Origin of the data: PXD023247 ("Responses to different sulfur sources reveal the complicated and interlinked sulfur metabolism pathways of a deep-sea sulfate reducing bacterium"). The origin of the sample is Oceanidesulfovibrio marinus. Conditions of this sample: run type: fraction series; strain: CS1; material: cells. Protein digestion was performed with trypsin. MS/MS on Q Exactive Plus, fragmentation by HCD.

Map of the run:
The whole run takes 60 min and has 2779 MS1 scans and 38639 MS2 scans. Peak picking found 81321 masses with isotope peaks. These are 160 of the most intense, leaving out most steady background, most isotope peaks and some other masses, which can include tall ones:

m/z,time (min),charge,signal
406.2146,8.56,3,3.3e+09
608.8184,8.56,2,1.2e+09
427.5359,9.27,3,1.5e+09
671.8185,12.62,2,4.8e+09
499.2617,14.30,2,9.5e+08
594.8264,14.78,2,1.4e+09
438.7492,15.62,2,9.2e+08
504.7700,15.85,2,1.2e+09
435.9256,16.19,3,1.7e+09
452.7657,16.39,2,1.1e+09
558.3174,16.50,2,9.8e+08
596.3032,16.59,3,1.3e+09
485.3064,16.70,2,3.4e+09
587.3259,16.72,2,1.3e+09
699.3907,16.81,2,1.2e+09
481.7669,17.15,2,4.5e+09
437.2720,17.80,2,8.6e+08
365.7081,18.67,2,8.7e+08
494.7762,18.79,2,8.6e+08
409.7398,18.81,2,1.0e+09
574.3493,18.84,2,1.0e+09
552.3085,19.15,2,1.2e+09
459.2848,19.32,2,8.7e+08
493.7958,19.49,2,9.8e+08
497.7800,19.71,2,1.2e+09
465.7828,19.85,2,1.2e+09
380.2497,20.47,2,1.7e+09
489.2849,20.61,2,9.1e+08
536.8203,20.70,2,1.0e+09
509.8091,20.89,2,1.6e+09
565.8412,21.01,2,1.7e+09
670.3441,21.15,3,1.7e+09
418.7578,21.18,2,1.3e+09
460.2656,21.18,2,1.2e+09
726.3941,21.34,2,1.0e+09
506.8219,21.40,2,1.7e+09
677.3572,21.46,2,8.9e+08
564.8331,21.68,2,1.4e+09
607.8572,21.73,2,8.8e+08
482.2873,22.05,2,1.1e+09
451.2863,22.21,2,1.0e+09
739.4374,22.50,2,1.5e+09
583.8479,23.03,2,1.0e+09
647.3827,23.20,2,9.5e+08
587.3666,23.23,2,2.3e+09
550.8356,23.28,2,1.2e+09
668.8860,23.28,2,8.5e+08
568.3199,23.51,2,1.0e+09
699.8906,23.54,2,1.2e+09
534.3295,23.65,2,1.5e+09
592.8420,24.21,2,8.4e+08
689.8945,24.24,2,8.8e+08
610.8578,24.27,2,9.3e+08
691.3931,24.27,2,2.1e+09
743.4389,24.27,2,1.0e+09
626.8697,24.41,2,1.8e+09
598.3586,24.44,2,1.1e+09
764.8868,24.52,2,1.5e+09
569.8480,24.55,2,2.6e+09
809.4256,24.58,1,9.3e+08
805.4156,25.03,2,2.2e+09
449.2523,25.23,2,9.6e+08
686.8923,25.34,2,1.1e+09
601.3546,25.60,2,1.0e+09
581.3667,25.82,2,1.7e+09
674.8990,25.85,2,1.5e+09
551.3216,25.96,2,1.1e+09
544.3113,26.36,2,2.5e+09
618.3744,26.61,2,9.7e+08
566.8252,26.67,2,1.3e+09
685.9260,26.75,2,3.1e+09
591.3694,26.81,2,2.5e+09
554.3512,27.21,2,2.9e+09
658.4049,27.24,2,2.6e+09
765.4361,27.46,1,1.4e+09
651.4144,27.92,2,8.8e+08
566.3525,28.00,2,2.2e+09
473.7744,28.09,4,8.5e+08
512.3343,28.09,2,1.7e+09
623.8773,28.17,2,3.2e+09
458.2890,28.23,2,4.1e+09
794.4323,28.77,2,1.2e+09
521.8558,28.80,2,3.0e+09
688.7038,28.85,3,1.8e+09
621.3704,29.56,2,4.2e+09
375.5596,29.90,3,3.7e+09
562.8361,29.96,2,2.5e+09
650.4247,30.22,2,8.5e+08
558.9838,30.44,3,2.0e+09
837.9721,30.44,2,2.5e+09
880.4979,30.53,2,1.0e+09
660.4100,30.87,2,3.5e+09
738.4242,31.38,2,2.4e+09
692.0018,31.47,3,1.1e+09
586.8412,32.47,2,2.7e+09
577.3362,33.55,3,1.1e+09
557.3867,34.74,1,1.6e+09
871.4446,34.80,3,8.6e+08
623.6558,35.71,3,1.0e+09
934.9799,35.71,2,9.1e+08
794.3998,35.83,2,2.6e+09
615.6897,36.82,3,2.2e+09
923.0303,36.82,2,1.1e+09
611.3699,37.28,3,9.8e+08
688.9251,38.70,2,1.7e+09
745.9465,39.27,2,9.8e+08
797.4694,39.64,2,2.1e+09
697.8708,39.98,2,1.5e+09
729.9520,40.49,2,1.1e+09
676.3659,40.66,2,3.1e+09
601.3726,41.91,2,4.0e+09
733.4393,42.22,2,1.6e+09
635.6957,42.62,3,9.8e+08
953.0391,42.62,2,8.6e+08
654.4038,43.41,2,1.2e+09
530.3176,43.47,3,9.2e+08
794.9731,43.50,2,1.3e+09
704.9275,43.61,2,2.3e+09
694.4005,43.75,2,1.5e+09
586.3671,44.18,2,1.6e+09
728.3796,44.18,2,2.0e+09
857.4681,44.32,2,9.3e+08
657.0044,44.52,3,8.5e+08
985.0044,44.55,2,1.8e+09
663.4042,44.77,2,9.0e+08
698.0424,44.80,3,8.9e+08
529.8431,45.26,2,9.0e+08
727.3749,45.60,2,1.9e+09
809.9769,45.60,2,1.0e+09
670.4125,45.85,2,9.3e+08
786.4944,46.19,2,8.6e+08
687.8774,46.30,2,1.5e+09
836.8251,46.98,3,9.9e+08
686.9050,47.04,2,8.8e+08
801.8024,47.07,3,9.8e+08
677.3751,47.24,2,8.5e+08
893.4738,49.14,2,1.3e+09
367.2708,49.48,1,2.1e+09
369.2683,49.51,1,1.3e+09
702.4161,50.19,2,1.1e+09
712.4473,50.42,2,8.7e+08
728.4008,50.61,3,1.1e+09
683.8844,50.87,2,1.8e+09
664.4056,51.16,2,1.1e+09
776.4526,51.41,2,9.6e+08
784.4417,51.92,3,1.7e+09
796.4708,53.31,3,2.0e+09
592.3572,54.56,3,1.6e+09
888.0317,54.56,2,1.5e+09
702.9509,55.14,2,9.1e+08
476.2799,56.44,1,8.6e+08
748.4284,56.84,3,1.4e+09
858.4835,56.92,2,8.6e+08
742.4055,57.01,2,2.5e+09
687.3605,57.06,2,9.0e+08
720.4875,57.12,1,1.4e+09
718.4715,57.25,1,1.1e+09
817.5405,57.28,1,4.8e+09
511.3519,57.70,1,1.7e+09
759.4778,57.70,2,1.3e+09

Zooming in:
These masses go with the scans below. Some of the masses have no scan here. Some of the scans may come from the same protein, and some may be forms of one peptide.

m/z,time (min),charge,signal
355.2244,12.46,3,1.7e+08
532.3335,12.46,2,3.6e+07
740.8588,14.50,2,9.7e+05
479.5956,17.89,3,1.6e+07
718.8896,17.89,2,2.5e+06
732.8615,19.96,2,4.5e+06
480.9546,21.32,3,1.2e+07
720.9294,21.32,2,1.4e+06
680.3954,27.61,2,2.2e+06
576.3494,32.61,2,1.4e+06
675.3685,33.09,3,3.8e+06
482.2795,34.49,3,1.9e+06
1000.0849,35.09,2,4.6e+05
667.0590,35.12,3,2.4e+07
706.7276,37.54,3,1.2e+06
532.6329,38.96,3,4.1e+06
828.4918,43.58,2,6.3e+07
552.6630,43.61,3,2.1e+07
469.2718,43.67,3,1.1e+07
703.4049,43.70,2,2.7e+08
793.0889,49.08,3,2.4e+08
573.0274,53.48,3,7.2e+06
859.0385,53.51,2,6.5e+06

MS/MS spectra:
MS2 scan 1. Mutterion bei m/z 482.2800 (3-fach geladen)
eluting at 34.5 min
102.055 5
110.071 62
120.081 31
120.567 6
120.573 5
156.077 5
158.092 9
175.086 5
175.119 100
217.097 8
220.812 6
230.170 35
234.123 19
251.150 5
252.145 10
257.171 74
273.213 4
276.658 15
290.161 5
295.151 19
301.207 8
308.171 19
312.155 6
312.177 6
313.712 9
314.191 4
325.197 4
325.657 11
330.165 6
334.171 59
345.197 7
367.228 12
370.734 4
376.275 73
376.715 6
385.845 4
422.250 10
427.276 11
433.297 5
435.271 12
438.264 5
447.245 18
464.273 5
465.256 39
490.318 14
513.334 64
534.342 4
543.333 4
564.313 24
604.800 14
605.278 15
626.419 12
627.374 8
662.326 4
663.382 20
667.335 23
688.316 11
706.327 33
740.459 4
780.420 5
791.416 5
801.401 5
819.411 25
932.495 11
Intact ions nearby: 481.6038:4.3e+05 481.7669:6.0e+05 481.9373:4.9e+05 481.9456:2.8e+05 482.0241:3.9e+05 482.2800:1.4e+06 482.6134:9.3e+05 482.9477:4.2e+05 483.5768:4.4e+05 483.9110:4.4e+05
Interpretation: [+229.1629]-DMETLLHK[+229.1629]
Confidence: almost certain
From: MBOAT family protein (E8L03_01645, A0ABX6NBT4)
Interpreted peaks:
| m/z | ion |
|---|---|
| 376.275 | y1 |
| 513.334 | y2 |
| 257.171 | y2++ |
| 626.419 | y3 |
| 313.712 | y3++ |
| 345.197 | b1 |
| 605.278 | b3 |
| 706.327 | b4 |
| 819.411 | b5 |
| 932.495 | b6 |
| 688.316 | b4-H2O |
| 801.401 | b5-H2O |
| 791.416 | a5 |
| 102.055 | immonium E |
| 110.071 | immonium H |
| 230.170 | intact tag |

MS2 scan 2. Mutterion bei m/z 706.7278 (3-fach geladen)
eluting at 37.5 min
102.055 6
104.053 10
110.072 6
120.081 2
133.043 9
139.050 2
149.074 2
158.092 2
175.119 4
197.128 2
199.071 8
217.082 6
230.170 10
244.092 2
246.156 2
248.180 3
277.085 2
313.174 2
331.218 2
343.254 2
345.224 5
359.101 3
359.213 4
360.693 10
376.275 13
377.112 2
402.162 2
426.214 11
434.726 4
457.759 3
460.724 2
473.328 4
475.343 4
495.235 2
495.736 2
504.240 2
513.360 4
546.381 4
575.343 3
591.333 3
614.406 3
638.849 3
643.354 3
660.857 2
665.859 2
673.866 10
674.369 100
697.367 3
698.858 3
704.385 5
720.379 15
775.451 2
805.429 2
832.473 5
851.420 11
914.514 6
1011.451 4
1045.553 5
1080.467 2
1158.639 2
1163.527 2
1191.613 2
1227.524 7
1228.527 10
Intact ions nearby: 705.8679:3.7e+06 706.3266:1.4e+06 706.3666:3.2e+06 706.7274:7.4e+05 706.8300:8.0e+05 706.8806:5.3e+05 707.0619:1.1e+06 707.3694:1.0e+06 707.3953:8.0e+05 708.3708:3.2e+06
Interpretation: [+229.1629]-ALVTGQDMIQGGGDAVK[+229.1629]
Confidence: almost certain
From: Flagellar motor switch protein FliG (fliG, A0A6P1ZDN9)
Interpreted peaks:
| m/z | ion |
|---|---|
| 376.275 | y1 |
| 475.343 | y2 |
| 546.381 | y3 |
| 775.451 | y6 |
| 832.473 | y7 |
| 513.360 | b3 |
| 614.406 | b4 |
| 914.514 | b7 |
| 1045.553 | b8 |
| 1158.639 | b9 |
| 104.053 | immonium M |
| 230.170 | intact tag |

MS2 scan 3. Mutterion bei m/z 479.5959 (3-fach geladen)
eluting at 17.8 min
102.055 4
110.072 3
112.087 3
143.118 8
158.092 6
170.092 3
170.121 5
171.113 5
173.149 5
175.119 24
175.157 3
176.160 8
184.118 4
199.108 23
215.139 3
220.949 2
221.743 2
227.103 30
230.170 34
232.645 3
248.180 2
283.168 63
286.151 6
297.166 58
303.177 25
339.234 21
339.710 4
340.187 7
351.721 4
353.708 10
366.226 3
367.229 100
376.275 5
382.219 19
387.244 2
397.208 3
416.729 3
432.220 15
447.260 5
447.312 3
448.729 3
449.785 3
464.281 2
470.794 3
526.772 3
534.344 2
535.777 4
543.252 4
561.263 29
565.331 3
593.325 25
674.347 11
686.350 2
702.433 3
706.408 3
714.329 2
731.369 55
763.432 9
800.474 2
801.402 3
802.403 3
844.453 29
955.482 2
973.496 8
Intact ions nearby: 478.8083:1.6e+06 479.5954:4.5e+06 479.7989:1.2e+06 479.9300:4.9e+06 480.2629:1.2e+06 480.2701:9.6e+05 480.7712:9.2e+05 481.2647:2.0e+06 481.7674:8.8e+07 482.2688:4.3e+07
Interpretation: [+229.1629]-HPELGLEEQR
Confidence: almost certain
From: Amidohydrolase (DQK91_04475, A0A6P1ZLE3)
Interpreted peaks:
| m/z | ion |
|---|---|
| 175.119 | y1 |
| 303.177 | y2 |
| 432.220 | y3 |
| 561.263 | y4 |
| 674.347 | y5 |
| 731.369 | y6 |
| 844.453 | y7 |
| 973.496 | y8 |
| 535.777 | y9++ |
| 367.229 | b1 |
| 184.118 | b1++ |
| 464.281 | b2 |
| 232.645 | b2++ |
| 593.325 | b3 |
| 297.166 | b3++ |
| 706.408 | b4 |
| 353.708 | b4++ |
| 763.432 | b5 |
| 382.219 | b5++ |
| 158.092 | y1-NH3 |
| 286.151 | y2-NH3 |
| 543.252 | y4-H2O |
| 955.482 | y8-H2O |
| 526.772 | y9-H2O++ |
| 339.234 | a1 |
| 565.331 | a3 |
| 143.118 | LG-CO internal |
| 171.113 | LG internal |
| 199.108 | PE-CO internal |
| 227.103 | PE internal |
| 340.187 | PEL internal |
| 397.208 | PELG internal |
| 102.055 | immonium E |
| 110.072 | immonium H |
| 112.087 | immonium R-NH3 |
| 230.170 | intact tag |

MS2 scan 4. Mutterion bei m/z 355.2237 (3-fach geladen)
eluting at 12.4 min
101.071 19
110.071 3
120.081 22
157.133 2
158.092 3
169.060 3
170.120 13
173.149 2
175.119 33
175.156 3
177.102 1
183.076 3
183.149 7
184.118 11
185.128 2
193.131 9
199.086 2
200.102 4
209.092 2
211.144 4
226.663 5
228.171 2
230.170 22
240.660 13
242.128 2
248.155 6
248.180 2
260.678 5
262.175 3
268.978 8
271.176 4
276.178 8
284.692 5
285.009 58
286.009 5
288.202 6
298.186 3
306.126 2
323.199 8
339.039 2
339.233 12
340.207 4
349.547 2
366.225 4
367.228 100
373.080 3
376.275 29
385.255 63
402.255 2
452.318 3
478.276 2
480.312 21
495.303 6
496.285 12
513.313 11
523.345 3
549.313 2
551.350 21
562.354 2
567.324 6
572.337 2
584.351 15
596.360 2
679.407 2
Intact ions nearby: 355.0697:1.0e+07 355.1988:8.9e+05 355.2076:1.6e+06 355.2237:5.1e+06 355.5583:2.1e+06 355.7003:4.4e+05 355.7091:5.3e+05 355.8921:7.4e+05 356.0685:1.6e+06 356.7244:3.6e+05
Interpretation: [+229.1629]-HIAQPIR
Confidence: almost certain
From: Glutamate--tRNA ligase (gltX, A0ABX6NET2)
Interpreted peaks:
| m/z | ion |
|---|---|
| 175.119 | y1 |
| 288.202 | y2 |
| 385.255 | y3 |
| 193.131 | y3++ |
| 513.313 | y4 |
| 584.351 | y5 |
| 367.228 | b1 |
| 184.118 | b1++ |
| 480.312 | b2 |
| 240.660 | b2++ |
| 551.350 | b3 |
| 276.178 | b3++ |
| 679.407 | b4 |
| 340.207 | b4++ |
| 158.092 | y1-NH3 |
| 271.176 | y2-NH3 |
| 495.303 | y4-H2O |
| 496.285 | y4-NH3 |
| 567.324 | y5-NH3 |
| 339.233 | a1 |
| 452.318 | a2 |
| 349.547 | precursor-NH3+++ |
| 157.133 | IA-CO internal |
| 183.149 | PI-CO internal |
| 185.128 | IA internal |
| 200.102 | AQ internal |
| 211.144 | PI internal |
| 101.071 | immonium Q |
| 110.071 | immonium H |
| 230.170 | intact tag |

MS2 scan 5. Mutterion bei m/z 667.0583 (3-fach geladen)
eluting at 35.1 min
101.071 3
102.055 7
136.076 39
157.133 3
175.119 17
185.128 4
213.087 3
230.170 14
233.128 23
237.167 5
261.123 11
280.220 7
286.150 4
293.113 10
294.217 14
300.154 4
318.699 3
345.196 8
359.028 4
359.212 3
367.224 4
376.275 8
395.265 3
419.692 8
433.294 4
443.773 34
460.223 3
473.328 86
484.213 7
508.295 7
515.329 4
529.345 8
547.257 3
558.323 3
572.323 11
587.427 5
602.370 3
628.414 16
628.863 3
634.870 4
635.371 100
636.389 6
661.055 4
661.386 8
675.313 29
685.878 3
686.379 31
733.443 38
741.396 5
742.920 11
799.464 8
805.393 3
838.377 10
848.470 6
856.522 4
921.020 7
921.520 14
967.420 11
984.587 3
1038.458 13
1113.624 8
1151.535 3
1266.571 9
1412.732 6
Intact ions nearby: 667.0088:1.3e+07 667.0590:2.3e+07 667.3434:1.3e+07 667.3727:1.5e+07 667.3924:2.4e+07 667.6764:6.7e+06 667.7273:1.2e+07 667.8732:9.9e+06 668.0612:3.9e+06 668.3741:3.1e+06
Interpretation: [+229.1629]-K[+229.1629]PSDEQLDILVQR
Confidence: almost certain
From: Glycosyltransferase family 2 protein (E8L03_04730, A0ABX6NDY6)
Interpreted peaks:
| m/z | ion |
|---|---|
| 175.119 | y1 |
| 515.329 | y4 |
| 628.414 | y5 |
| 856.522 | y7 |
| 984.587 | y8 |
| 1113.624 | y9 |
| 1412.732 | y12 |
| 587.427 | b1 |
| 294.217 | b1++ |
| 443.773 | b4++ |
| 508.295 | b5++ |
| 572.323 | b6++ |
| 628.863 | b7++ |
| 686.379 | b8++ |
| 742.920 | b9++ |
| 799.464 | b10++ |
| 286.150 | y2-NH3 |
| 661.055 | precursor-H2O+++ |
| 661.386 | precursor-NH3+++ |
| 101.071 | immonium Q |
| 102.055 | immonium E |
| 230.170 | intact tag |

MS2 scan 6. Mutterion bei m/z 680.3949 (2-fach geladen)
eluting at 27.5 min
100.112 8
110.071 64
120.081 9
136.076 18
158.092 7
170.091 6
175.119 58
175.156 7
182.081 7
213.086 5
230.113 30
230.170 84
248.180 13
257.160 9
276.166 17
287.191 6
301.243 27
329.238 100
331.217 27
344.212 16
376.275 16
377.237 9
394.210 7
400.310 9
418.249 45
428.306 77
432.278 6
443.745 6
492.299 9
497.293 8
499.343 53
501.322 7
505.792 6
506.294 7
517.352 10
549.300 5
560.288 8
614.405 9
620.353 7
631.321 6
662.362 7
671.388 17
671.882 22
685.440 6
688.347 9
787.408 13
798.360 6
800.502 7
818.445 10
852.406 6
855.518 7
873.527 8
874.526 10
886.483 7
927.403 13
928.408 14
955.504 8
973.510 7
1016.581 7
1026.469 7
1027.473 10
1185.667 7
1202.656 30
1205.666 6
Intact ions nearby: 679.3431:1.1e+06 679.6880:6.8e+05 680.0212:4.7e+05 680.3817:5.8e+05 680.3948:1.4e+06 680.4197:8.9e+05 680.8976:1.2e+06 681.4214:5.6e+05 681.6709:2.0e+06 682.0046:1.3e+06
Interpretation: [+229.1629]-NSEAGVVSIVR
Confidence: almost certain
From: TonB-dependent receptor (DQK91_18675, A0A6P1ZE71)
Interpreted peaks:
| m/z | ion |
|---|---|
| 175.119 | y1 |
| 287.191 | y5++ |
| 800.502 | y8 |
| 1016.581 | y10 |
| 344.212 | b1 |
| 560.288 | b3 |
| 631.321 | b4 |
| 688.347 | b5 |
| 787.408 | b6 |
| 886.483 | b7 |
| 973.510 | b8 |
| 1185.667 | b10 |
| 158.092 | y1-NH3 |
| 257.160 | y2-NH3 |
| 955.504 | b8-H2O |
| 671.388 | precursor-H2O++ |
| 671.882 | precursor-NH3++ |
| 230.170 | intact tag |

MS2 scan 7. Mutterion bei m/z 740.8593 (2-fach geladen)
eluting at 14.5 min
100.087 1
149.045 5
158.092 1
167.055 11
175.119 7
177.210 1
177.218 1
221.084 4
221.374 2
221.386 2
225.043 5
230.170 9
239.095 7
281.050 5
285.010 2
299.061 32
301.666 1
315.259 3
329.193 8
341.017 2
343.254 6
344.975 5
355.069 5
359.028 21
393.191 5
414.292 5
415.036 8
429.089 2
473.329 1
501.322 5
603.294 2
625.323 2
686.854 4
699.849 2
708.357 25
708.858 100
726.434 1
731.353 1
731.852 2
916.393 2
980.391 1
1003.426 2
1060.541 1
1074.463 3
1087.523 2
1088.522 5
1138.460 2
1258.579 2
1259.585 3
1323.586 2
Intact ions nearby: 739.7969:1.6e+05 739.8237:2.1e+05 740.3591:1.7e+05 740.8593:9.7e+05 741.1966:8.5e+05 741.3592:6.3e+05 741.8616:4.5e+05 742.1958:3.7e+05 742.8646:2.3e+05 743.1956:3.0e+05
Interpretation: [+229.1629]-LASPQSC[+57.0215]DAM[+15.9949]R
Confidence: highly likely
From: beta-lactamase (DQK91_09490, A0A6P1ZGJ2)
Interpreted peaks:
| m/z | ion |
|---|---|
| 175.119 | y1 |
| 393.191 | y3 |
| 980.391 | y8 |
| 1138.460 | y10 |
| 343.254 | b1 |
| 414.292 | b2 |
| 501.322 | b3 |
| 726.434 | b5 |
| 1088.522 | b8 |
| 158.092 | y1-NH3 |
| 329.193 | y3-CH4SO |
| 916.393 | y8-CH4SO |
| 1003.426 | y9-CH4SO |
| 1074.463 | y10-CH4SO |
| 315.259 | a1 |
| 473.329 | a3 |
| 708.858 | precursor-CH4SO++ |
| 731.852 | precursor-H2O++ |
| 230.170 | intact tag |

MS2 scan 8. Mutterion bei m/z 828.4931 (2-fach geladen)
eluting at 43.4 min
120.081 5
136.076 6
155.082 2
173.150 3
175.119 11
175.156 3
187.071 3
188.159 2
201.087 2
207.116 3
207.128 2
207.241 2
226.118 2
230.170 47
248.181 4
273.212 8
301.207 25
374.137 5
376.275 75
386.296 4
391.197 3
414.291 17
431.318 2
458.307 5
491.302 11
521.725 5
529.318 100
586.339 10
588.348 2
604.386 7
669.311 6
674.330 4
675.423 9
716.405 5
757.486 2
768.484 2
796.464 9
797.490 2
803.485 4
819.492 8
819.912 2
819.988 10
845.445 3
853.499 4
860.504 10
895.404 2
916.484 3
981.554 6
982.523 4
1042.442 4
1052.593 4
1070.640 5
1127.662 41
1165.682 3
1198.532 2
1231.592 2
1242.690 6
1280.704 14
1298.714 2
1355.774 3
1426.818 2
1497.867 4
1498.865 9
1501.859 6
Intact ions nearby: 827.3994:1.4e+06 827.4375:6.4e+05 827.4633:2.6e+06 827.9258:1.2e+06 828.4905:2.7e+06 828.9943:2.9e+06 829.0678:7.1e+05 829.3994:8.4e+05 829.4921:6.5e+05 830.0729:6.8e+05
Interpretation: [+229.1629]-ALDGPLGQALDK[+229.1629]
Confidence: almost certain
From: TRAP transporter substrate-binding protein (E8L03_15755, A0ABX6NI76)
Interpreted peaks:
| m/z | ion |
|---|---|
| 376.275 | y1 |
| 491.302 | y2 |
| 604.386 | y3 |
| 675.423 | y4 |
| 803.485 | y5 |
| 860.504 | y6 |
| 1070.640 | y8 |
| 1127.662 | y9 |
| 1242.690 | y10 |
| 1355.774 | y11 |
| 301.207 | b1 |
| 414.291 | b2 |
| 529.318 | b3 |
| 586.339 | b4 |
| 853.499 | b7 |
| 981.554 | b8 |
| 1052.593 | b9 |
| 1165.682 | b10 |
| 1280.704 | b11 |
| 273.212 | a1 |
| 386.296 | a2 |
| 819.492 | precursor-H2O++ |
| 155.082 | GP internal |
| 230.170 | intact tag |
| 819.988 | precursor-H2O++ M+1 |

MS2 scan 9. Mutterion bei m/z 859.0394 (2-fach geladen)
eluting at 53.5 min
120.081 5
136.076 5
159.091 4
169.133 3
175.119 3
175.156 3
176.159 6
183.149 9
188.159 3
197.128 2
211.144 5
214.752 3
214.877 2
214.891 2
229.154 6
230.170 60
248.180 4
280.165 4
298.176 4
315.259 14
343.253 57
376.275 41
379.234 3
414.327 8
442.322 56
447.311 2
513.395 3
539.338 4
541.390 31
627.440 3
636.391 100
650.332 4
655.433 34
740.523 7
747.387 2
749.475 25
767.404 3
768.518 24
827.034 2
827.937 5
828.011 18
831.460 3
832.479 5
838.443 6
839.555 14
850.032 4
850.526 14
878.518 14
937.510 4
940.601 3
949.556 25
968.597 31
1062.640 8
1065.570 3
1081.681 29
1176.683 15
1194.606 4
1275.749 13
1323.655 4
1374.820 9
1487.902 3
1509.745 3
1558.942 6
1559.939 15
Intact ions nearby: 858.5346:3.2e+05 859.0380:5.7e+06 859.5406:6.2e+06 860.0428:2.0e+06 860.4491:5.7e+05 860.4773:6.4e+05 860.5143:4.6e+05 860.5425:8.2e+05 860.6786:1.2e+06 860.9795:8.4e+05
Interpretation: [+229.1629]-LVVNIAELPYK[+229.1629]
Confidence: almost certain
From: NAD(P)/FAD-dependent oxidoreductase (DQK91_13315, A0A6P1ZG25)
Interpreted peaks:
| m/z | ion |
|---|---|
| 376.275 | y1 |
| 539.338 | y2 |
| 636.391 | y3 |
| 749.475 | y4 |
| 878.518 | y5 |
| 949.556 | y6 |
| 1062.640 | y7 |
| 1176.683 | y8 |
| 1275.749 | y9 |
| 1374.820 | y10 |
| 343.253 | b1 |
| 442.322 | b2 |
| 541.390 | b3 |
| 655.433 | b4 |
| 768.518 | b5 |
| 839.555 | b6 |
| 968.597 | b7 |
| 1081.681 | b8 |
| 315.259 | a1 |
| 414.327 | a2 |
| 513.395 | a3 |
| 627.440 | a4 |
| 740.523 | a5 |
| 940.601 | a7 |
| 850.032 | precursor-H2O++ |
| 850.526 | precursor-NH3++ |
| 183.149 | LP-CO internal |
| 211.144 | LP internal |
| 136.076 | immonium Y |
| 230.170 | intact tag |

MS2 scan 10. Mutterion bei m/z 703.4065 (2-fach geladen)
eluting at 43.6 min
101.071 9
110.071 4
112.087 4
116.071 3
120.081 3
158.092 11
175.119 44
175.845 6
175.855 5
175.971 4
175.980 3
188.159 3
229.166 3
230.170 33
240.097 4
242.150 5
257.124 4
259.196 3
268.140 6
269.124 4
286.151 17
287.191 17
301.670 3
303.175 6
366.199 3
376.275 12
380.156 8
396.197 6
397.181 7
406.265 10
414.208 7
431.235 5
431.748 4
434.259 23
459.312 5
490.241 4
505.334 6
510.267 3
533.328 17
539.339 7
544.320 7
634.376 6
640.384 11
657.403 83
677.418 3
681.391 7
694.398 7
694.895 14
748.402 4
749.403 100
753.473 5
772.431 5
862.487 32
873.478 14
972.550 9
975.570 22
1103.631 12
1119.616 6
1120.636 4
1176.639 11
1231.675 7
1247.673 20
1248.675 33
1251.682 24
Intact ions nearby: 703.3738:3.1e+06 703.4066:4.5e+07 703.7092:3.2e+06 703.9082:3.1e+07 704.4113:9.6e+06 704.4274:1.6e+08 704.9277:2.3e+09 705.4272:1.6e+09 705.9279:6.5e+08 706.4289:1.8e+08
Interpretation: [+229.1629]-GFVTDILQQR
Confidence: almost certain
From: Sulfide/dihydroorotate dehydrogenase-like FAD/NAD-binding protein (DQK91_19930, A0A6P1ZEJ7)
Interpreted peaks:
| m/z | ion |
|---|---|
| 175.119 | y1 |
| 303.175 | y2 |
| 431.235 | y3 |
| 544.320 | y4 |
| 657.403 | y5 |
| 772.431 | y6 |
| 873.478 | y7 |
| 972.550 | y8 |
| 1119.616 | y9 |
| 287.191 | b1 |
| 434.259 | b2 |
| 533.328 | b3 |
| 634.376 | b4 |
| 749.403 | b5 |
| 862.487 | b6 |
| 975.570 | b7 |
| 1103.631 | b8 |
| 158.092 | y1-NH3 |
| 286.151 | y2-NH3 |
| 414.208 | y3-NH3 |
| 259.196 | a1 |
| 406.265 | a2 |
| 505.334 | a3 |
| 694.398 | precursor-H2O++ |
| 694.895 | precursor-NH3++ |
| 242.150 | LQ internal |
| 257.124 | QQ internal |
| 101.071 | immonium Q |
| 112.087 | immonium R-NH3 |
| 120.081 | immonium F |
| 230.170 | intact tag |

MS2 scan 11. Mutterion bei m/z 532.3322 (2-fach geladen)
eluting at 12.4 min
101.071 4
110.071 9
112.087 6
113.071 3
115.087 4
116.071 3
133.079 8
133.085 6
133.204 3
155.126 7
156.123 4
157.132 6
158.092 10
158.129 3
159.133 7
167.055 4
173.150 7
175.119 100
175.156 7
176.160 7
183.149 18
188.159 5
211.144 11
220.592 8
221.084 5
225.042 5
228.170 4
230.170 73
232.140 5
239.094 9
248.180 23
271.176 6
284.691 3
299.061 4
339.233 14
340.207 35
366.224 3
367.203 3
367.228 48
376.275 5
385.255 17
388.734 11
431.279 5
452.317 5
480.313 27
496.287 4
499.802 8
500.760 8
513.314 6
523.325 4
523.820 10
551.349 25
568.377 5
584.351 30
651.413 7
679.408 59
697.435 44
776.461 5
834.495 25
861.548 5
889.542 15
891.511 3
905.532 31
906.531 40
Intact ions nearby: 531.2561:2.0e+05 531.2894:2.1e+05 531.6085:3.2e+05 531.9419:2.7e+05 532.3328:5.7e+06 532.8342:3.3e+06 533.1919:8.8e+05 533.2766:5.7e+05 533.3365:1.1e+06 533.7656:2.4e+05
Same neutral mass as scan 4, in a different charge state and at about the same time. The peaks in common include scan 4's b2, b3, b4, b4++, y1, y3, y4 and y5.
Interpretation: [+229.1629]-HIAQPIR
Confidence: almost certain
From: Glutamate--tRNA ligase (gltX, A0ABX6NET2)
Interpreted peaks:
| m/z | ion |
|---|---|
| 175.119 | y1 |
| 385.255 | y3 |
| 513.314 | y4 |
| 584.351 | y5 |
| 697.435 | y6 |
| 367.228 | b1 |
| 480.313 | b2 |
| 551.349 | b3 |
| 679.408 | b4 |
| 340.207 | b4++ |
| 776.461 | b5 |
| 388.734 | b5++ |
| 889.542 | b6 |
| 158.092 | y1-NH3 |
| 271.176 | y2-NH3 |
| 496.287 | y4-NH3 |
| 339.233 | a1 |
| 452.317 | a2 |
| 651.413 | a4 |
| 861.548 | a6 |
| 523.325 | precursor-H2O++ |
| 523.820 | precursor-NH3++ |
| 183.149 | PI-CO internal |
| 211.144 | PI internal |
| 101.071 | immonium Q |
| 110.071 | immonium H |
| 112.087 | immonium R-NH3 |
| 230.170 | intact tag |

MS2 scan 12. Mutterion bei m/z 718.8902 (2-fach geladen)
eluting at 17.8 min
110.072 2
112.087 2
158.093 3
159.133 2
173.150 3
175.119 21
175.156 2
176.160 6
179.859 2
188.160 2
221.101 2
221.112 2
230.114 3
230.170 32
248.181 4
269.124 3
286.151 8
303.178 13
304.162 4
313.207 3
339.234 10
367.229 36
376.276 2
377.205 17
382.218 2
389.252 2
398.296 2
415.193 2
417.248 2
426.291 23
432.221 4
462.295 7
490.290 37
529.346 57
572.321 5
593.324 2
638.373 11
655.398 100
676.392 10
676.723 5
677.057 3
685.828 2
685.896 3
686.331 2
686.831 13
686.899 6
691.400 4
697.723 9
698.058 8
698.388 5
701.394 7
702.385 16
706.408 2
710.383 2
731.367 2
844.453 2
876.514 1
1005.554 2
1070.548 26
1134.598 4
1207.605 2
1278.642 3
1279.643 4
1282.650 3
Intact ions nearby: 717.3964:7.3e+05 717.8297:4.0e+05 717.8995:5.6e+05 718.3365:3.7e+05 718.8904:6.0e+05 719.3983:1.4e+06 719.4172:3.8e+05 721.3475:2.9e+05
The same neutral mass as scan 3, in a different charge state and at about the same time. The peaks in common include that scan's b3, b4, b5++, y1, y2, y3, y6 and y7.
Interpretation: [+229.1629]-HPELGLEEQR
Confidence: almost certain
From: Amidohydrolase (DQK91_04475, A0A6P1ZLE3)
Interpreted peaks:
| m/z | ion |
|---|---|
| 175.119 | y1 |
| 303.178 | y2 |
| 432.221 | y3 |
| 731.367 | y6 |
| 844.453 | y7 |
| 1070.548 | y9 |
| 367.229 | b1 |
| 593.324 | b3 |
| 706.408 | b4 |
| 382.218 | b5++ |
| 876.514 | b6 |
| 1005.554 | b7 |
| 1134.598 | b8 |
| 158.093 | y1-NH3 |
| 286.151 | y2-NH3 |
| 415.193 | y3-NH3 |
| 339.234 | a1 |
| 110.072 | immonium H |
| 112.087 | immonium R-NH3 |
| 230.170 | intact tag |

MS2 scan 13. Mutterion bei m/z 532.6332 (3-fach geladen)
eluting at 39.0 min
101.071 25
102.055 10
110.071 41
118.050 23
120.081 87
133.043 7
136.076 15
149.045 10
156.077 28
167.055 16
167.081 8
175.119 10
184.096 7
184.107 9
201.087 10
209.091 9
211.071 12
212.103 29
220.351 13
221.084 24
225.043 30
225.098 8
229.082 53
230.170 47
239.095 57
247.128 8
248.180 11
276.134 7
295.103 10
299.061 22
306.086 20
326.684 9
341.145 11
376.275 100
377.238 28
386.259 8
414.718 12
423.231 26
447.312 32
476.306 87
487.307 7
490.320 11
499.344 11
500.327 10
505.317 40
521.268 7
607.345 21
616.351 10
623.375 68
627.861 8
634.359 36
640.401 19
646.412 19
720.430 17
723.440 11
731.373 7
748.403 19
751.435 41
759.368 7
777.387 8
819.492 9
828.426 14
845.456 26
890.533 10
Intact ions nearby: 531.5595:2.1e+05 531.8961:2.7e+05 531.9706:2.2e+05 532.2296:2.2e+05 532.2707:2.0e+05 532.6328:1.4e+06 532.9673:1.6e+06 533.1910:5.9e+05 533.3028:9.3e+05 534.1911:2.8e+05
Interpretation: [+229.1629]-FVFQPNEEK[+229.1629]
Confidence: almost certain
From: Amidohydrolase (DQK91_04475, A0A6P1ZLE3)
Interpreted peaks:
| m/z | ion |
|---|---|
| 376.275 | y1 |
| 505.317 | y2 |
| 634.359 | y3 |
| 748.403 | y4 |
| 845.456 | y5 |
| 423.231 | y5++ |
| 377.238 | b1 |
| 476.306 | b2 |
| 623.375 | b3 |
| 751.435 | b4 |
| 487.307 | y2-H2O |
| 616.351 | y3-H2O |
| 731.373 | y4-NH3 |
| 828.426 | y5-NH3 |
| 414.718 | y5-NH3++ |
| 723.440 | a4 |
| 184.107 | PN-CO internal |
| 212.103 | PN internal |
| 276.134 | FQ internal |
| 341.145 | PNE internal |
| 101.071 | immonium Q |
| 102.055 | immonium E |
| 120.081 | immonium F |
| 230.170 | intact tag |

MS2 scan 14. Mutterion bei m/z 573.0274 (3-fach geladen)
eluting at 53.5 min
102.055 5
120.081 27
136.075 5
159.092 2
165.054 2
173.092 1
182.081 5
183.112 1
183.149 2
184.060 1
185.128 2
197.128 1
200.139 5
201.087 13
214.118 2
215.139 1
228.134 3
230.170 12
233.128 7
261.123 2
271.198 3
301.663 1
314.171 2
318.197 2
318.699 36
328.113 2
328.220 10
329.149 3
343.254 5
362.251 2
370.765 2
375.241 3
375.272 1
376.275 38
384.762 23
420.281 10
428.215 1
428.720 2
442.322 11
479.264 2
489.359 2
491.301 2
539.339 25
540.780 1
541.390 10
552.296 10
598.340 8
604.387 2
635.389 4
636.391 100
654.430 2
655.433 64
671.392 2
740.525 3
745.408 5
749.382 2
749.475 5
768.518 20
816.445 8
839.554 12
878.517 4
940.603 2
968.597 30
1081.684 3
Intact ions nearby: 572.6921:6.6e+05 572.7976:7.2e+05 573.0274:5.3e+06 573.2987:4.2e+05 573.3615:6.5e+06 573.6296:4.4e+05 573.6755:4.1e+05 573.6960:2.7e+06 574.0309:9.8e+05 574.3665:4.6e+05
The same neutral mass as scan 9, in a different charge state and at about the same time. Recurring here: that scan's b6, b7, b8, y1, y2, y3, y4 and y5.
Interpretation: [+229.1629]-LVVNIAELPYK[+229.1629]
Confidence: almost certain
From: NAD(P)/FAD-dependent oxidoreductase (DQK91_13315, A0A6P1ZG25)
Interpreted peaks:
| m/z | ion |
|---|---|
| 376.275 | y1 |
| 539.339 | y2 |
| 636.391 | y3 |
| 318.699 | y3++ |
| 749.475 | y4 |
| 375.241 | y4++ |
| 878.517 | y5 |
| 343.254 | b1 |
| 442.322 | b2 |
| 541.390 | b3 |
| 655.433 | b4 |
| 768.518 | b5 |
| 839.554 | b6 |
| 968.597 | b7 |
| 1081.684 | b8 |
| 740.525 | a5 |
| 940.603 | a7 |
| 173.092 | AE-CO internal |
| 185.128 | IA internal |
| 200.139 | NI-CO internal |
| 201.087 | AE internal |
| 214.118 | VN internal |
| 228.134 | NI internal |
| 233.128 | PY-CO internal |
| 261.123 | PY internal |
| 314.171 | IAE internal |
| 428.215 | NIAE internal |
| 102.055 | immonium E |
| 136.075 | immonium Y |
| 230.170 | intact tag |

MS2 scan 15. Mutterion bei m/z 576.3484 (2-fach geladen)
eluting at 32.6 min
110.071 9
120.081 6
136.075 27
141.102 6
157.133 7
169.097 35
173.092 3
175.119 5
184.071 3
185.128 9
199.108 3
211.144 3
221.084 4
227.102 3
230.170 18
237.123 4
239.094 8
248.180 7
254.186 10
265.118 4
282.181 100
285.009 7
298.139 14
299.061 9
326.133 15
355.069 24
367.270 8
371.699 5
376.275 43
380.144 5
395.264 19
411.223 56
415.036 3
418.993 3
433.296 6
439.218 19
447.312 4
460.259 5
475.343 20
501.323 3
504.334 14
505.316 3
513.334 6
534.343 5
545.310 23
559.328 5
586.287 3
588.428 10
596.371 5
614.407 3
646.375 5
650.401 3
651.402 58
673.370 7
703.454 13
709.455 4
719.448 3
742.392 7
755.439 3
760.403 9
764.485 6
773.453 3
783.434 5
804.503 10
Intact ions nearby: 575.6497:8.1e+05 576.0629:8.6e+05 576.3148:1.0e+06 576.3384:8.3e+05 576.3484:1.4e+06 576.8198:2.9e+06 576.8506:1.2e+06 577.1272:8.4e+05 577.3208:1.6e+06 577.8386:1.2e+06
Interpretation: IAYTDLVK[+229.1629]
Confidence: almost certain
From: Glutamate--tRNA ligase (gltX, A0ABX6NET2)
Interpreted peaks:
| m/z | ion |
|---|---|
| 376.275 | y1 |
| 475.343 | y2 |
| 588.428 | y3 |
| 703.454 | y4 |
| 804.503 | y5 |
| 185.128 | b2 |
| 157.133 | a2 |
| 136.075 | immonium Y |
| 230.170 | intact tag |

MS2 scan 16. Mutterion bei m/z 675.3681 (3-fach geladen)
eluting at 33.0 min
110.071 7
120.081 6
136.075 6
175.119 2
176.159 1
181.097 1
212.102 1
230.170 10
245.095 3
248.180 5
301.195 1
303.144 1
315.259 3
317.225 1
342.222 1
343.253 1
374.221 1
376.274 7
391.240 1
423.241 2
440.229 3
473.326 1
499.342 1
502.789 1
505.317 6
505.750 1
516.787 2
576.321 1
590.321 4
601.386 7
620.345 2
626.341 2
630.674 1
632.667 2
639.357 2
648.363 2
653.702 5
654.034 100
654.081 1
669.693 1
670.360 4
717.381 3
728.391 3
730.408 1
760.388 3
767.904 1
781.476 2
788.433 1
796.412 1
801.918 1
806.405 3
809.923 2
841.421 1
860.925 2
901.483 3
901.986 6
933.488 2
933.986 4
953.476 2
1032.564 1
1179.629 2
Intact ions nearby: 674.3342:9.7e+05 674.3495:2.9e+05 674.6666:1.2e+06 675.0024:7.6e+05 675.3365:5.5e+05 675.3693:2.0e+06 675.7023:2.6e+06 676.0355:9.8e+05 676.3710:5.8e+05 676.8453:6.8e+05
Interpretation: [+229.1629]-LM[+15.9949]TRPNLFGEDEK[+229.1629]
Confidence: almost certain
From: Zinc metalloprotease (rseP, A0A6P1ZPC7)
Interpreted peaks:
| m/z | ion |
|---|---|
| 376.274 | y1 |
| 505.317 | y2 |
| 620.345 | y3 |
| 806.405 | y5 |
| 953.476 | y6 |
| 717.381 | y10++ |
| 767.904 | y11++ |
| 841.421 | y12++ |
| 343.253 | b1 |
| 374.221 | b4++ |
| 760.388 | b11++ |
| 730.408 | b4-NH3 |
| 315.259 | a1 |
| 654.034 | precursor-CH4SO+++ |
| 669.693 | precursor-NH3+++ |
| 120.081 | immonium F |
| 230.170 | intact tag |

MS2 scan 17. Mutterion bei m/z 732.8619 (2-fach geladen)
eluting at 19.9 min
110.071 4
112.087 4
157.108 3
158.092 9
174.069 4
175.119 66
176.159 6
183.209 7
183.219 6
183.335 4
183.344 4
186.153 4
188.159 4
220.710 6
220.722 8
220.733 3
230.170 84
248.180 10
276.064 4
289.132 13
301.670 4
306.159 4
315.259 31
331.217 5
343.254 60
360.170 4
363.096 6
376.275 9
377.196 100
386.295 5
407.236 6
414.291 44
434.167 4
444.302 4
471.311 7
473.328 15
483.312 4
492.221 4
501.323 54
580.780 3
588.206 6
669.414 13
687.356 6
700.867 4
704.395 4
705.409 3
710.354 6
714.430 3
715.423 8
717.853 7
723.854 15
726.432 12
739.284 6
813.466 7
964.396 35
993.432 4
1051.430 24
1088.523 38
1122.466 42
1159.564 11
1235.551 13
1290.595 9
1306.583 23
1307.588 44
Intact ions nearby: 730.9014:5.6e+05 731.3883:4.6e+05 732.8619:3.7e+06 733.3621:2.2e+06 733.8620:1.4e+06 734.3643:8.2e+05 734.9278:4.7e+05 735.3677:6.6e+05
Relative to scan 7, the neutral mass is about 15.99 Da lighter. Shared peaks include scan 7's b1, b2, b3, b5, b8 and y1. Shifted by that mass: scan 7's y3 to 377.196, y8 to 964.396, y10 to 1122.466.
Interpretation: [+229.1629]-LASPQSC[+57.0215]DAMR
Confidence: almost certain
From: beta-lactamase (DQK91_09490, A0A6P1ZGJ2)
Interpreted peaks:
| m/z | ion |
|---|---|
| 175.119 | y1 |
| 306.159 | y2 |
| 377.196 | y3 |
| 492.221 | y4 |
| 739.284 | y6 |
| 964.396 | y8 |
| 1051.430 | y9 |
| 1122.466 | y10 |
| 343.254 | b1 |
| 414.291 | b2 |
| 501.323 | b3 |
| 726.432 | b5 |
| 813.466 | b6 |
| 1088.523 | b8 |
| 1159.564 | b9 |
| 1290.595 | b10 |
| 157.108 | y1-H2O |
| 158.092 | y1-NH3 |
| 289.132 | y2-NH3 |
| 360.170 | y3-NH3 |
| 483.312 | b3-H2O |
| 315.259 | a1 |
| 386.295 | a2 |
| 473.328 | a3 |
| 723.854 | precursor-H2O++ |
| 276.064 | C[+57.0215]D internal |
| 363.096 | SC[+57.0215]D internal |
| 588.206 | PQSC[+57.0215]D internal |
| 112.087 | immonium R-NH3 |
| 230.170 | intact tag |

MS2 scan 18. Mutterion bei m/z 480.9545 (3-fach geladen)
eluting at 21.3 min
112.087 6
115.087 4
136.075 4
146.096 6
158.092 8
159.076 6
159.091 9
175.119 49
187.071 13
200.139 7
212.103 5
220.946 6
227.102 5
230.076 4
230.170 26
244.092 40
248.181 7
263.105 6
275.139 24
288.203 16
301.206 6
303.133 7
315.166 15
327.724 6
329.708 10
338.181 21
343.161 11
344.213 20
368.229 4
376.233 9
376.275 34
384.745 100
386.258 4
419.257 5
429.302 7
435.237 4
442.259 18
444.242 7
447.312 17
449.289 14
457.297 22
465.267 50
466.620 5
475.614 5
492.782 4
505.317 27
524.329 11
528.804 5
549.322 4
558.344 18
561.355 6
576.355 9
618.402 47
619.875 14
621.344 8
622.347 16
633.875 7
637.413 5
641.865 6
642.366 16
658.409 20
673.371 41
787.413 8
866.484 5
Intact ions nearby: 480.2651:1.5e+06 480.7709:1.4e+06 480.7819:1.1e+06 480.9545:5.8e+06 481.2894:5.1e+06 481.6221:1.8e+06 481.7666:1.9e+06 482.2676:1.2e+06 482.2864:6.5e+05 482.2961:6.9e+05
Interpretation: [+229.1629]-NITN[+0.9840]NIRPIR
Confidence: almost certain
From: TRAP transporter substrate-binding protein (E8L03_15755, A0ABX6NI76)
Interpreted peaks:
| m/z | ion |
|---|---|
| 175.119 | y1 |
| 288.203 | y2 |
| 327.724 | y5++ |
| 384.745 | y6++ |
| 442.259 | y7++ |
| 492.782 | y8++ |
| 549.322 | y9++ |
| 344.213 | b1 |
| 457.297 | b2 |
| 558.344 | b3 |
| 673.371 | b4 |
| 787.413 | b5 |
| 528.804 | b7++ |
| 633.875 | b9++ |
| 158.092 | y1-NH3 |
| 368.229 | y3-NH3 |
| 524.329 | y4-NH3 |
| 637.413 | y5-NH3 |
| 376.233 | y6-NH3++ |
| 866.484 | y7-NH3 |
| 429.302 | a2 |
| 343.161 | N[+0.9840]NI internal |
| 112.087 | immonium R-NH3 |
| 230.170 | intact tag |

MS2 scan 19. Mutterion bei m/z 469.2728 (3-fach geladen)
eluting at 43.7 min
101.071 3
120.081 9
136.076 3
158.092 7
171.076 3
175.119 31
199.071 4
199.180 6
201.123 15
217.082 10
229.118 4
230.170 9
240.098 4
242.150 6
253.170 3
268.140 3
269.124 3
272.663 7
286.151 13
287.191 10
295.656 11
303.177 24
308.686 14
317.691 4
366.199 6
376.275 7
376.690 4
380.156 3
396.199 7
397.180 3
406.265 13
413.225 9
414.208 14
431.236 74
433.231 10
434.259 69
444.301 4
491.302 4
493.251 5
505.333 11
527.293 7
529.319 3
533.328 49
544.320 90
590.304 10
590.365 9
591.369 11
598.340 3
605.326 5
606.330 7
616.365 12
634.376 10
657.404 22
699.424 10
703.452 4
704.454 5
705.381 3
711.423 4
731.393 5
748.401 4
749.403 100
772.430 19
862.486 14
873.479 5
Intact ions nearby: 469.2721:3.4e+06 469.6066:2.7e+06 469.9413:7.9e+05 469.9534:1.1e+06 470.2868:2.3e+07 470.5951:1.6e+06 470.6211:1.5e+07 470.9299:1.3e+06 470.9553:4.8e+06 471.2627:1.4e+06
The same neutral mass as scan 10, in a different charge state and at about the same time. Recurring here: scan 10's b6, y1, y2, y3, y4, y5, y6 and y7.
Interpretation: [+229.1629]-GFVTDILQQR
Confidence: almost certain
From: Sulfide/dihydroorotate dehydrogenase-like FAD/NAD-binding protein (DQK91_19930, A0A6P1ZEJ7)
Interpreted peaks:
| m/z | ion |
|---|---|
| 175.119 | y1 |
| 303.177 | y2 |
| 431.236 | y3 |
| 544.320 | y4 |
| 272.663 | y4++ |
| 657.404 | y5 |
| 772.430 | y6 |
| 873.479 | y7 |
| 287.191 | b1 |
| 434.259 | b2 |
| 533.328 | b3 |
| 634.376 | b4 |
| 749.403 | b5 |
| 862.486 | b6 |
| 158.092 | y1-NH3 |
| 286.151 | y2-NH3 |
| 413.225 | y3-H2O |
| 414.208 | y3-NH3 |
| 527.293 | y4-NH3 |
| 616.365 | b4-H2O |
| 731.393 | b5-H2O |
| 406.265 | a2 |
| 505.333 | a3 |
| 199.071 | TD-H2O internal |
| 201.123 | VT internal |
| 217.082 | TD internal |
| 229.118 | DI internal |
| 242.150 | LQ internal |
| 101.071 | immonium Q |
| 120.081 | immonium F |
| 230.170 | intact tag |

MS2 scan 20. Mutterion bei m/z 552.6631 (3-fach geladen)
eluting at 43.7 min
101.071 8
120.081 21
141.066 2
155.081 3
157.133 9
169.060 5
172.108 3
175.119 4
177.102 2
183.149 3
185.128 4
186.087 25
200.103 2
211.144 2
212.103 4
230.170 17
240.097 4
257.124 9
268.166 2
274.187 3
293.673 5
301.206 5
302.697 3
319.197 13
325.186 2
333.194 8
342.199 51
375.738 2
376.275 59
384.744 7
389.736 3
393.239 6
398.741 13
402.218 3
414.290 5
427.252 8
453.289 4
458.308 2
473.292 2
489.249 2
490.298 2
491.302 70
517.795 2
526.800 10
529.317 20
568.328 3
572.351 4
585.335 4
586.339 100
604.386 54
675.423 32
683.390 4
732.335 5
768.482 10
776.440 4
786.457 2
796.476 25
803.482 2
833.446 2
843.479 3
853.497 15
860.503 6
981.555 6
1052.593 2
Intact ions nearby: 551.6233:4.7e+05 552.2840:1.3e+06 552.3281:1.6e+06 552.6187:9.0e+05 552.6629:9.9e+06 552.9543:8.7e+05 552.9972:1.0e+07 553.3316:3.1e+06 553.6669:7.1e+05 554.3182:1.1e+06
Same neutral mass as scan 8, in a different charge state and at about the same time. Recurring here: that scan's b8, b9, y1, y2, y3, y4, y5 and y6.
Interpretation: [+229.1629]-ALDGPLGQALDK[+229.1629]
Confidence: almost certain
From: TRAP transporter substrate-binding protein (E8L03_15755, A0ABX6NI76)
Interpreted peaks:
| m/z | ion |
|---|---|
| 376.275 | y1 |
| 491.302 | y2 |
| 604.386 | y3 |
| 302.697 | y3++ |
| 675.423 | y4 |
| 803.482 | y5 |
| 860.503 | y6 |
| 301.206 | b1 |
| 414.290 | b2 |
| 529.317 | b3 |
| 586.339 | b4 |
| 683.390 | b5 |
| 796.476 | b6 |
| 853.497 | b7 |
| 981.555 | b8 |
| 1052.593 | b9 |
| 473.292 | y2-H2O |
| 786.457 | y5-NH3 |
| 393.239 | y5-H2O++ |
| 843.479 | y6-NH3 |
| 568.328 | b4-H2O |
| 768.482 | a6 |
| 155.081 | GP internal |
| 157.133 | AL-CO internal |
| 172.108 | QA-CO internal |
| 183.149 | PL-CO internal |
| 185.128 | AL internal |
| 186.087 | GQ internal |
| 200.103 | QA internal |
| 211.144 | PL internal |
| 257.124 | GQA internal |
| 268.166 | GPL internal |
| 325.186 | GPLG internal |
| 101.071 | immonium Q |
| 230.170 | intact tag |

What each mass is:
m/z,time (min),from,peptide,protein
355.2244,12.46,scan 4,[+229.1629]-HIAQPIR,gltX
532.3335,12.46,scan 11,[+229.1629]-HIAQPIR,gltX
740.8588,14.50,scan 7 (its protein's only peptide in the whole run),[+229.1629]-LASPQSC[+57.0215]DAM[+15.9949]R,beta-lactamase (A0A6P1ZGJ2) (rests on one peptide)
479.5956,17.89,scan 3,[+229.1629]-HPELGLEEQR,Amidohydrolase (A0A6P1ZLE3)
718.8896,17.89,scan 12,[+229.1629]-HPELGLEEQR,Amidohydrolase (A0A6P1ZLE3)
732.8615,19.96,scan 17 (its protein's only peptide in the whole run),[+229.1629]-LASPQSC[+57.0215]DAMR,beta-lactamase (A0A6P1ZGJ2) (rests on one peptide)
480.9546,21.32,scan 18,[+229.1629]-NITN[+0.9840]NIRPIR,TRAP transporter substrate-binding protein (A0ABX6NI76)
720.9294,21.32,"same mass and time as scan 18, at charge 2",[+229.1629]-NITN[+0.9840]NIRPIR,TRAP transporter substrate-binding protein (A0ABX6NI76)
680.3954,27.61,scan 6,[+229.1629]-NSEAGVVSIVR,TonB-dependent receptor (A0A6P1ZE71)
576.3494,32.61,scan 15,IAYTDLVK[+229.1629],gltX
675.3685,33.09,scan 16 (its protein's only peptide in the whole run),[+229.1629]-LM[+15.9949]TRPNLFGEDEK[+229.1629],rseP (rests on one peptide)
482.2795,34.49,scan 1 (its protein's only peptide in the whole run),[+229.1629]-DMETLLHK[+229.1629],MBOAT family protein (A0ABX6NBT4) (rests on one peptide)
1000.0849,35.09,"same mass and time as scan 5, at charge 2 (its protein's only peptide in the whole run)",[+229.1629]-K[+229.1629]PSDEQLDILVQR,Glycosyltransferase family 2 protein (A0ABX6NDY6) (rests on one peptide)
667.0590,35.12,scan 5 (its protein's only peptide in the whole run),[+229.1629]-K[+229.1629]PSDEQLDILVQR,Glycosyltransferase family 2 protein (A0ABX6NDY6) (rests on one peptide)
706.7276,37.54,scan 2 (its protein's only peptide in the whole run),[+229.1629]-ALVTGQDMIQGGGDAVK[+229.1629],fliG (rests on one peptide)
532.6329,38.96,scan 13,[+229.1629]-FVFQPNEEK[+229.1629],Amidohydrolase (A0A6P1ZLE3)
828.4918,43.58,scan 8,[+229.1629]-ALDGPLGQALDK[+229.1629],TRAP transporter substrate-binding protein (A0ABX6NI76)
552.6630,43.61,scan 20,[+229.1629]-ALDGPLGQALDK[+229.1629],TRAP transporter substrate-binding protein (A0ABX6NI76)
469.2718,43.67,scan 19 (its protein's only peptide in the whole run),[+229.1629]-GFVTDILQQR,Sulfide/dihydroorotate dehydrogenase-like FAD/NAD-binding protein (A0A6P1ZEJ7) (rests on one peptide)
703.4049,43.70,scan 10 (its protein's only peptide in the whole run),[+229.1629]-GFVTDILQQR,Sulfide/dihydroorotate dehydrogenase-like FAD/NAD-binding protein (A0A6P1ZEJ7) (rests on one peptide)
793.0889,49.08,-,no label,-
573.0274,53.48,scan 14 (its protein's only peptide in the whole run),[+229.1629]-LVVNIAELPYK[+229.1629],NAD(P)/FAD-dependent oxidoreductase (A0A6P1ZG25) (rests on one peptide)
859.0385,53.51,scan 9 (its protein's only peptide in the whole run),[+229.1629]-LVVNIAELPYK[+229.1629],NAD(P)/FAD-dependent oxidoreductase (A0A6P1ZG25) (rests on one peptide)

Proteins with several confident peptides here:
- Scans 3, 12 and 13: 2 peptides of Amidohydrolase (DQK91_04475, A0A6P1ZLE3). These scans cover residues 25-34 and 130-138 of its 397 residues.
- Scans 4, 11 and 15: 2 peptides of Glutamate--tRNA ligase (gltX, A0ABX6NET2). These scans cover residues 153-160 and 428-434 of its 468 residues.
- Scans 8, 18 and 20: 2 peptides of TRAP transporter substrate-binding protein (E8L03_15755, A0ABX6NI76). These scans cover residues 120-131 and 150-159 of its 330 residues.